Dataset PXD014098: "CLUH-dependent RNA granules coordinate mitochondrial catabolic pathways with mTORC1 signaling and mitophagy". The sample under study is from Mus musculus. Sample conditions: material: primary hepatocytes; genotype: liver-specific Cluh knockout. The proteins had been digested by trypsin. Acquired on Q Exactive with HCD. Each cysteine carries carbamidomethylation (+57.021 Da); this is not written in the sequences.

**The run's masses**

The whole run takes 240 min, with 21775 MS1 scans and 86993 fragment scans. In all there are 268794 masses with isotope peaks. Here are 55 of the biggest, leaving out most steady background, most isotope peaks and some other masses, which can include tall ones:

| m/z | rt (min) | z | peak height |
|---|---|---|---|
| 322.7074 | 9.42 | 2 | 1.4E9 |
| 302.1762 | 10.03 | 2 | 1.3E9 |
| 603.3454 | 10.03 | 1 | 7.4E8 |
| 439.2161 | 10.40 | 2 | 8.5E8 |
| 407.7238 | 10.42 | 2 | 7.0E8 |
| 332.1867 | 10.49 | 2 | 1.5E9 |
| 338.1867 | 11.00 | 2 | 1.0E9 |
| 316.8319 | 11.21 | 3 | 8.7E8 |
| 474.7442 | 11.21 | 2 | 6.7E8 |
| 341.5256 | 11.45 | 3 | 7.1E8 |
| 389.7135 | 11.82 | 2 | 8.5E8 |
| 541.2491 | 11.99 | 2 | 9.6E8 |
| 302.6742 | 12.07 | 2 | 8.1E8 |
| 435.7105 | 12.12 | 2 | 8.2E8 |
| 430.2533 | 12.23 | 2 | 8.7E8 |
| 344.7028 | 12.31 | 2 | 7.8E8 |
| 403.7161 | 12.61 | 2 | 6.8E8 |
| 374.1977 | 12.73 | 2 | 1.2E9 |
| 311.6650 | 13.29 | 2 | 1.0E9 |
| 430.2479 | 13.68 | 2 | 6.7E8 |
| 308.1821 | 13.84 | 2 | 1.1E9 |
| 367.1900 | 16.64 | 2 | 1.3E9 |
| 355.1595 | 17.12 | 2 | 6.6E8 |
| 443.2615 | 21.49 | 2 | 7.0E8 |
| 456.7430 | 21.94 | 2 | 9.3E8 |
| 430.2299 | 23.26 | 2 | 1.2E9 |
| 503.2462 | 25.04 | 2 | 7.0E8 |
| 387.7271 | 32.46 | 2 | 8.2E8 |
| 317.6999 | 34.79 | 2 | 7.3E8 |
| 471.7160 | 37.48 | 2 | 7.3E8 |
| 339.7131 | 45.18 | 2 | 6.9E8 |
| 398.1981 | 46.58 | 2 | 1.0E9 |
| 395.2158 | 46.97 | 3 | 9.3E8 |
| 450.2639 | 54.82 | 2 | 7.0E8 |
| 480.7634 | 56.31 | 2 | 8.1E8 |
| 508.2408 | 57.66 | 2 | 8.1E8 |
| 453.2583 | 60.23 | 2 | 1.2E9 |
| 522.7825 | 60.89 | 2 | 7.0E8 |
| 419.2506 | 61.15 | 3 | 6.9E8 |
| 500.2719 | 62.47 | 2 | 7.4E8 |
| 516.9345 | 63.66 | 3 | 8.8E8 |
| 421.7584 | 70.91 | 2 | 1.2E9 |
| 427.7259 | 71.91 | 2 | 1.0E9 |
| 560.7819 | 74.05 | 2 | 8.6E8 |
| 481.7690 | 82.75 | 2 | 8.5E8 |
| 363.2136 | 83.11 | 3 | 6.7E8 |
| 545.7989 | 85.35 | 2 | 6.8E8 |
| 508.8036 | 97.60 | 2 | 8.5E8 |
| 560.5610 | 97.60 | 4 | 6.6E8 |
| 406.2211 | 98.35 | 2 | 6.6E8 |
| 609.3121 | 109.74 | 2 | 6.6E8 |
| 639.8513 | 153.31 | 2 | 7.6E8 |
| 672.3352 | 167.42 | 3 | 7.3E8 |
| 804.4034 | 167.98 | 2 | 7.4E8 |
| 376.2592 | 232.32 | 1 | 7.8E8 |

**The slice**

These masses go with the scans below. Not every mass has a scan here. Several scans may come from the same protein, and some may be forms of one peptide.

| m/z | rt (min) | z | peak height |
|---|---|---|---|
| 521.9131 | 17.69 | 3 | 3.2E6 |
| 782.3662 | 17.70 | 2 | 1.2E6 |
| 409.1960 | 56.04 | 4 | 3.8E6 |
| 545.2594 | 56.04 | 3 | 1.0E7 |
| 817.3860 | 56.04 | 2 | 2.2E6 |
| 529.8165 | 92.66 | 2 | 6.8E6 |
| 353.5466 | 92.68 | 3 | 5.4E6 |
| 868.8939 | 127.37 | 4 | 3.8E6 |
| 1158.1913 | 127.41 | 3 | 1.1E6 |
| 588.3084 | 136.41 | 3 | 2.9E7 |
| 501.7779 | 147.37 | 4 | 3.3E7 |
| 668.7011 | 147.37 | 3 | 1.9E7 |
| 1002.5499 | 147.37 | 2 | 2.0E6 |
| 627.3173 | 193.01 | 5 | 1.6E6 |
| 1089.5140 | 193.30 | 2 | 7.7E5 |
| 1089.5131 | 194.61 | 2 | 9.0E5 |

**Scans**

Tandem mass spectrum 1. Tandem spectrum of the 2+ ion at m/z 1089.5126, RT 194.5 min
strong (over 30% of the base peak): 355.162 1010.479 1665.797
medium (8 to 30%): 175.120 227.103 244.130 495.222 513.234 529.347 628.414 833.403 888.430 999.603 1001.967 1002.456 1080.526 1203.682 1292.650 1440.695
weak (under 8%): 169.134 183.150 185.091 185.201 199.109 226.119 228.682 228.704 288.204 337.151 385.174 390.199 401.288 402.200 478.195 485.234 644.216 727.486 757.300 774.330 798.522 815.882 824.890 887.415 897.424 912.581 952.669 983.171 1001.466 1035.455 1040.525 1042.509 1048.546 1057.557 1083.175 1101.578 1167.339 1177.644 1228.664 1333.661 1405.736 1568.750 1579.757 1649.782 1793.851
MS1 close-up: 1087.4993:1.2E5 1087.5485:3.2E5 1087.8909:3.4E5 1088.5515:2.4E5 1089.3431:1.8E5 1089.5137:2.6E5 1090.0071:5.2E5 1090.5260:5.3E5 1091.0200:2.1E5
Leading candidate: QQQQQQQQQQQHQQSNR
How sure: very weak
Fragment ions:
1665.80	y13
833.40	y13^2
513.23	b4
1002.46	b16^2
888.43	y14-18^2
175.12	y1
1080.53	precursor-18^2
1793.85	y14
897.42	b7
824.89	y13-17^2

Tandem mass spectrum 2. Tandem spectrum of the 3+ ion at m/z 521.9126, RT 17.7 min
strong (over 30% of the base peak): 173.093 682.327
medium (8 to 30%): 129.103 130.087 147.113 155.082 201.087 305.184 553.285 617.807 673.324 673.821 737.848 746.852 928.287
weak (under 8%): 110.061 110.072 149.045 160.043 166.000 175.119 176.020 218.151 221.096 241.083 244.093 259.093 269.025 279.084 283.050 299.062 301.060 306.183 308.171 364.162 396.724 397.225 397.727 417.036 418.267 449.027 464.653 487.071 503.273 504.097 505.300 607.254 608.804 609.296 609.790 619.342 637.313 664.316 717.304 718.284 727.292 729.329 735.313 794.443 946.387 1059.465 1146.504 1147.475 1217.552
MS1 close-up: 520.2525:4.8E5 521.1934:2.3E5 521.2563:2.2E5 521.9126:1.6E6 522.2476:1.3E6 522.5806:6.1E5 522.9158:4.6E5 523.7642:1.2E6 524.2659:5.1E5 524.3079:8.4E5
Leading candidate: AEEENRSENSLSAK
How sure: very strong
Fragment ions:
682.33	y12^2
173.09	a2
201.09	b2
617.81	y11^2
746.85	y13^2
553.29	y10^2
673.82	y12-17^2
673.32	y12-18^2
147.11	y1
129.10	y1-18
737.85	y13-18^2
305.18	y3
130.09	y1-17
218.15	y2
619.34	y6
609.30	y11-17^2
505.30	y5
608.80	y11-18^2
241.08	int EE-18
244.09	int EN
259.09	int EE
418.27	y4

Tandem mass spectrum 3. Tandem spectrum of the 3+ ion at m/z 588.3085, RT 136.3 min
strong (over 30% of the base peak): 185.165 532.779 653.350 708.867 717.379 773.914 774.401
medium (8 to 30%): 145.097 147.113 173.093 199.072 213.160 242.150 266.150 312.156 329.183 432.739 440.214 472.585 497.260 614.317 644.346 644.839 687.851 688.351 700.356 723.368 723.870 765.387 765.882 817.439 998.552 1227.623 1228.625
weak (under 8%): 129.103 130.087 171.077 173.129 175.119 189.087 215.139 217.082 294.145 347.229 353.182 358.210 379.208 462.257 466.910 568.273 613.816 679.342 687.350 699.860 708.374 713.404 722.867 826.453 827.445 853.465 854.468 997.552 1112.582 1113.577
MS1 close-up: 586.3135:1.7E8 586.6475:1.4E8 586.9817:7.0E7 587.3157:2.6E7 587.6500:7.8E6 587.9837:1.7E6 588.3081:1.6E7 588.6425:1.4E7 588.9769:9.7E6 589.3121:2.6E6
Leading candidate: ESLQQLAEVTREGFR
How sure: very strong
Fragment ions:
653.35	y11^2
532.78	y9^2
717.38	y12^2
708.87	y12-17^2
644.84	y11-17^2
497.26	y8^2
432.74	y7^2
312.16	b3-18
242.15	int LQ
199.07	b2-18
644.35	y11-18^2
329.18	int SLQ
440.21	b4-18
817.44	y14^2
708.37	y12-18^2
217.08	b2
568.27	b5-18
379.21	y3
175.12	y1
189.09	a2

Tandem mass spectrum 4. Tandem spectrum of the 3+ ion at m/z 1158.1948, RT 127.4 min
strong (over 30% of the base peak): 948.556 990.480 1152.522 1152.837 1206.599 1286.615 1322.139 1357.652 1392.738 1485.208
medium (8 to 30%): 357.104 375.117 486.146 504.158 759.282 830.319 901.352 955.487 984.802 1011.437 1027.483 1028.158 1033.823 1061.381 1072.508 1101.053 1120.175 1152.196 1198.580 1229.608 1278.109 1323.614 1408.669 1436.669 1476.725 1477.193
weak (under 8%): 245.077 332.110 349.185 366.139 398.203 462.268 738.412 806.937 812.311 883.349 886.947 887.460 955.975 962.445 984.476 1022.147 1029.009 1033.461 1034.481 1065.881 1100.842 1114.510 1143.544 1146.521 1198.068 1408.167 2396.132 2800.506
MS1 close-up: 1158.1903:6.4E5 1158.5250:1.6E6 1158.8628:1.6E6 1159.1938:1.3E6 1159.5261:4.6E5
Leading candidate: DGSDEPGTAACPNGSFHCTNTGYKPLYILSSR
How sure: very strong
Fragment ions:
1206.60	y21^2
1485.21	y27^2
1286.62	y22^2
1357.65	y24^2
1322.14	y23^2
948.56	y8
1152.52	precursor-17^3
504.16	b5
1436.67	y26^2
375.12	b4
1152.20	precursor-18^3
1061.38	b11
1408.67	y25^2 isotope
901.35	b10
1278.11	y22-17^2
357.10	b4-18
759.28	b8
486.15	b5-18
955.49	y16^2
830.32	b9
1101.05	y19^2
1198.07	y21-17^2
812.31	b9-18
1408.17	y25^2
1029.01	y17^2
245.08	int DE
332.11	int SDE
806.94	y14^2
886.95	y15^2
883.35	b10-18
738.41	y6
349.19	y3
398.20	int PGTAA
1100.84	y30^3
462.27	y4

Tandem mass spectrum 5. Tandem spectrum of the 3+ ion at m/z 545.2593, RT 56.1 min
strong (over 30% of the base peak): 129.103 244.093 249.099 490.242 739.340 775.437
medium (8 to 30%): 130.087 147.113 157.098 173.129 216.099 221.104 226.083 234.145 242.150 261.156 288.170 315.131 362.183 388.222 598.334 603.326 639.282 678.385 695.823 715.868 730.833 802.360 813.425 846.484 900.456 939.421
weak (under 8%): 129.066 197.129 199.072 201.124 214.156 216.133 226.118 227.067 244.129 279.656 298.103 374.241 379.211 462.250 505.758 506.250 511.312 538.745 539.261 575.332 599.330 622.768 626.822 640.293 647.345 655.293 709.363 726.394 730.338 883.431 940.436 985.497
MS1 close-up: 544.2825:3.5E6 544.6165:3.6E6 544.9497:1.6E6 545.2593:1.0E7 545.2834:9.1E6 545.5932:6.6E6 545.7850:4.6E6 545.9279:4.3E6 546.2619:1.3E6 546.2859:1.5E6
Leading candidate: GVSLSNHHFYEESK
How sure: very strong
Fragment ions:
129.10	a2
739.34	y12^2
490.24	b9^2
639.28	y10^2
234.15	y2
157.10	b2
147.11	y1
130.09	y1-17
939.42	y7
695.82	y11^2
730.83	y12-17^2
802.36	y6
539.26	precursor-18^3
244.13	b3
730.34	y12-18^2
655.29	y5
226.12	b3-18
216.13	a3
538.75	y8^2

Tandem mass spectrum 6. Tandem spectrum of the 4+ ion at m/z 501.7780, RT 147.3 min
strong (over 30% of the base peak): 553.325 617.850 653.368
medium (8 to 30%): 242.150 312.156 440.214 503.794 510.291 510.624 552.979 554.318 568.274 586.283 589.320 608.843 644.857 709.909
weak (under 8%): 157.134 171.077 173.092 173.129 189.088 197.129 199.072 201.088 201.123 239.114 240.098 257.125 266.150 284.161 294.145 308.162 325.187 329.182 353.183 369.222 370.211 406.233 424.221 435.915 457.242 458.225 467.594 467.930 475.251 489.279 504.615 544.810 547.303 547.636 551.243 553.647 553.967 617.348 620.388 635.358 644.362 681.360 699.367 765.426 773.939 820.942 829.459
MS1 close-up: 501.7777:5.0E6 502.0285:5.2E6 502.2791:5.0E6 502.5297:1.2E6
Relative to scan 3, this peptide measures about 241.18 Da heavier. Shifted by that mass, divided by the ion's charge: scan 3's y3 to 620.39 (y5 here), y7^2 to 553.33 (y9^2 here), y8^2 to 617.85 (y10^2 here), y9^2 to 653.37 (y11^2 here), y11^2 to 773.94 (y13^2 here).
Leading candidate: ESLQQLAEVTREGFRLK
How sure: strong
Fragment ions:
653.37	y11^2
617.85	y10^2
553.33	y9^2
709.91	y12^2
503.79	y8^2
242.15	int LQ
608.84	y10-18^2
586.28	b5
312.16	b3-18
568.27	b5-18
440.21	b4-18
644.86	y11-17^2
773.94	y13^2
329.18	int SLQ
765.43	y13-17^2
644.36	y11-18^2
173.13	int SL-28
201.09	int AE
458.23	b4
199.07	b2-18
435.92	y11^3
257.13	int QQ
544.81	y9-17^2
829.46	y14-17^2
457.24	int SLQQ
173.09	int AE-28
201.12	int SL
681.36	b6-18
370.21	int LQQ
620.39	y5
189.09	a2
369.22	y9^3
699.37	b6

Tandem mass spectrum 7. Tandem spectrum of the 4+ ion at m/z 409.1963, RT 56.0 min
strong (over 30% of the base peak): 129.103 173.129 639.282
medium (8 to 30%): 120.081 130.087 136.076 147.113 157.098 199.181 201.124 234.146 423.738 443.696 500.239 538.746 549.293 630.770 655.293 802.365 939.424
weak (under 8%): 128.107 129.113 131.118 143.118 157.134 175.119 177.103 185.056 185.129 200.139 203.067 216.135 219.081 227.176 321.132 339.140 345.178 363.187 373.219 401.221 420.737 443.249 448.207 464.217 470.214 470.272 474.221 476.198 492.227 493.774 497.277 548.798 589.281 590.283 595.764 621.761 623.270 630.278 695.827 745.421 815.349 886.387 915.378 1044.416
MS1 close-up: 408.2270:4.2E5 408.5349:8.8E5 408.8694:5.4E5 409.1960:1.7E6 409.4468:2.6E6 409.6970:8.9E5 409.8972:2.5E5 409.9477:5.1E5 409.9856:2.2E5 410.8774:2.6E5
Same neutral mass as scan 5, in a different charge state and at about the same time. The peaks in common include that scan's y1, y2, y5, y6, y7, y8^2, y10^2 and y11^2.
Leading candidate: GVSLSNHHFYEESK
How sure: very strong
Fragment ions:
129.10	a2
173.13	int SL-28
639.28	y10^2
120.08	F immonium
234.15	y2
147.11	y1
130.09	y1-17
136.08	Y immonium
939.42	y7
802.37	y6
538.75	y8^2
630.77	y10-17^2
201.12	int SL
655.29	y5
157.10	b2
492.23	y4
476.20	int SNHH
321.13	int SNH-18
339.14	int SNH
470.21	y7^2
695.83	y11^2
216.14	a3
345.18	y3-18
363.19	y3
630.28	y10-18^2
464.22	y11^3
474.22	y4-18
595.76	y9^2

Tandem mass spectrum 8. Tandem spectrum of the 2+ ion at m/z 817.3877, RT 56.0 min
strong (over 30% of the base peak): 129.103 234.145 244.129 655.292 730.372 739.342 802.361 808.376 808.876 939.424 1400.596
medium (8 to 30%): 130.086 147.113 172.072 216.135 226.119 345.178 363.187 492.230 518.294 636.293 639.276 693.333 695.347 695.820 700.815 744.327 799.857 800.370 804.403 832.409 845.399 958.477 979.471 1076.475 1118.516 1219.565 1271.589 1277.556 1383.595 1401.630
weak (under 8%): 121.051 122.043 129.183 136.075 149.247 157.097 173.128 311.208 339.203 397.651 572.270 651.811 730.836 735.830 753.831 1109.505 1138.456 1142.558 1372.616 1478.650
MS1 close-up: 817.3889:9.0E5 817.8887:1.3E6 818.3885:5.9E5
The same neutral mass as scan 7, in a different charge state and at about the same time. The peaks in common include that scan's y2, y3, y4, y5, y6, y7, y10^2 and y11^2.
Leading candidate: GVSLSNHHFYEESK
How sure: very strong
Fragment ions:
234.15	y2
739.34	y12^2
808.88	precursor-17^2
129.10	a2
808.38	precursor-18^2
939.42	y7
244.13	b3
1400.60	b12
655.29	y5
802.36	y6
1277.56	y10
1076.48	y8
832.41	b8
363.19	y3
345.18	y3-18
979.47	b9
492.23	y4
636.29	b11^2
147.11	y1
700.82	b12^2
744.33	b13^2
1271.59	b11
639.28	y10^2
216.14	a3
130.09	y1-17
226.12	b3-18
695.82	y11^2
695.35	b7
1383.60	b12-17
735.83	b13-17^2
730.84	y12-17^2
1372.62	y11-18
157.10	b2
1142.56	b10
339.20	b4-18
136.08	Y immonium

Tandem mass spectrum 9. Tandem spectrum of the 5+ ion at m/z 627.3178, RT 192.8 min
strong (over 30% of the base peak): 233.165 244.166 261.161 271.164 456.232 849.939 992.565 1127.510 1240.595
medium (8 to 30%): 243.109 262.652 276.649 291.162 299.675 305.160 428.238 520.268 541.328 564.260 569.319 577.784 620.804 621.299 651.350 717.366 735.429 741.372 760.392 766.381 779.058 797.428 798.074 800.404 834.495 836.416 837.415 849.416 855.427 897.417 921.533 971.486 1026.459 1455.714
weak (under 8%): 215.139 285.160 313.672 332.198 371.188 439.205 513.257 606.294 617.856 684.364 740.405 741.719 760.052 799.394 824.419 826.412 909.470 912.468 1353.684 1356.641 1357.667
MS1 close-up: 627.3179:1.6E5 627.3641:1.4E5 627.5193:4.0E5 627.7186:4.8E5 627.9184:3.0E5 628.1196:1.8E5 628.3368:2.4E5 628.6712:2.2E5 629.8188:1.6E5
Leading candidate: none found

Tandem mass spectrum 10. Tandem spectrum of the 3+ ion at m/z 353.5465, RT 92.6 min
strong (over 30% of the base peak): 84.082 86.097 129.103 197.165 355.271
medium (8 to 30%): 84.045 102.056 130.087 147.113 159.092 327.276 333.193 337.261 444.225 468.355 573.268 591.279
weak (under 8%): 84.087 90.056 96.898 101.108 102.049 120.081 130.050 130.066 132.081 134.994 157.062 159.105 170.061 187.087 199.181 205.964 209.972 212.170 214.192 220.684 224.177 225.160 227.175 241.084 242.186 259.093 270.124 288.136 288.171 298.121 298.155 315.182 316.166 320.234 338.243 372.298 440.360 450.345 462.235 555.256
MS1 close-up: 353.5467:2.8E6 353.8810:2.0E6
Leading candidate: KILIEEWK
How sure: very strong
Fragment ions:
86.10	L/I immonium
84.08	K-17 immonium
355.27	b3
129.10	y1-18
102.06	E immonium
333.19	y2
84.05	E-18 immonium
573.27	y4-18
159.09	W immonium
147.11	y1
444.23	y3-18
591.28	y4
337.26	b3-18
130.09	y1-17
327.28	a3
468.36	b4
338.24	b3-17
462.24	y3
101.11	a1
224.18	b2-18
440.36	a4
316.17	y2-17
242.19	b2
199.18	int IL-28
225.16	b2-17
259.09	int EE
241.08	int EE-18
227.18	int IL
214.19	a2
315.18	y2-18
450.35	b4-18

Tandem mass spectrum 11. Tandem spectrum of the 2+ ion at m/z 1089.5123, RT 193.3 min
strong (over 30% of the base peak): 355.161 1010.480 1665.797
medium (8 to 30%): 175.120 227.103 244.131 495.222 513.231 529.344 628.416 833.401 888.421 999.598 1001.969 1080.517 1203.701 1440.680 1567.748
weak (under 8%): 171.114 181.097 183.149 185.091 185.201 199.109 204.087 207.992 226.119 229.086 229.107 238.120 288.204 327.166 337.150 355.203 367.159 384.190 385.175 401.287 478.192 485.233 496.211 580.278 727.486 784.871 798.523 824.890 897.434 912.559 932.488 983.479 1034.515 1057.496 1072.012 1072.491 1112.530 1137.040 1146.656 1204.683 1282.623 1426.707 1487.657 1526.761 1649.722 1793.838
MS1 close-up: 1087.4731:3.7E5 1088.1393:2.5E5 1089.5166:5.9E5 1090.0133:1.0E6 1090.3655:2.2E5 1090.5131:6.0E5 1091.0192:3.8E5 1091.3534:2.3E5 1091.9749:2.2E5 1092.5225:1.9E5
Leading candidate: QQQQQQQQQQQHQQSNR
How sure: weak
Fragment ions:
1665.80	y13
833.40	y13^2
888.42	y14-18^2
495.22	b4-18
1080.52	precursor-18^2
175.12	y1
897.43	b7
1793.84	y14
496.21	b4-17
824.89	y13-17^2

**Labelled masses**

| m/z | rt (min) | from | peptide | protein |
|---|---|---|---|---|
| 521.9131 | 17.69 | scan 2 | AEEENRSENSLSAK | Gigyf2 |
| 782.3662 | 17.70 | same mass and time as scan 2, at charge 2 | AEEENRSENSLSAK | Gigyf2 |
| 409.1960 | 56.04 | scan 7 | GVSLSNHHFYEESK | Prkcsh |
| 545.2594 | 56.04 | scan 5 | GVSLSNHHFYEESK | Prkcsh |
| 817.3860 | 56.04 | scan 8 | GVSLSNHHFYEESK | Prkcsh |
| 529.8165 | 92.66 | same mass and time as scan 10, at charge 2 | KILIEEWK | Prkcsh |
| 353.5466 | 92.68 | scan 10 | KILIEEWK | Prkcsh |
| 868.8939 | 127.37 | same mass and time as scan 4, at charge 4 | DGSDEPGTAACPNGSFHCTNTGYKPLYILSSR | Prkcsh |
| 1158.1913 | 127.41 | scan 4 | DGSDEPGTAACPNGSFHCTNTGYKPLYILSSR | Prkcsh |
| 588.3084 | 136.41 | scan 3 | ESLQQLAEVTREGFR | Prkcsh |
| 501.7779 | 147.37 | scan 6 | ESLQQLAEVTREGFRLK | Prkcsh |
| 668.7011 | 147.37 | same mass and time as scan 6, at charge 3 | ESLQQLAEVTREGFRLK | Prkcsh |
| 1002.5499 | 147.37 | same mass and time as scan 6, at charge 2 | ESLQQLAEVTREGFRLK | Prkcsh |
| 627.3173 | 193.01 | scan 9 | unlabelled | - |
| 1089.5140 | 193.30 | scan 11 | QQQQQQQQQQQHQQSNR (only a guess) | Gigyf2, if the peptide is right |
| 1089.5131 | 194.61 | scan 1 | QQQQQQQQQQQHQQSNR (only a guess) | Gigyf2, if the peptide is right |

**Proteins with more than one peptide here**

- Scans 3, 4, 5, 6, 7, 8 and 10: 5 peptides of Glucosidase 2 subunit beta (Prkcsh, O08795). These scans cover residues 22-35, 60-91 and 125-149 of its 521 residues.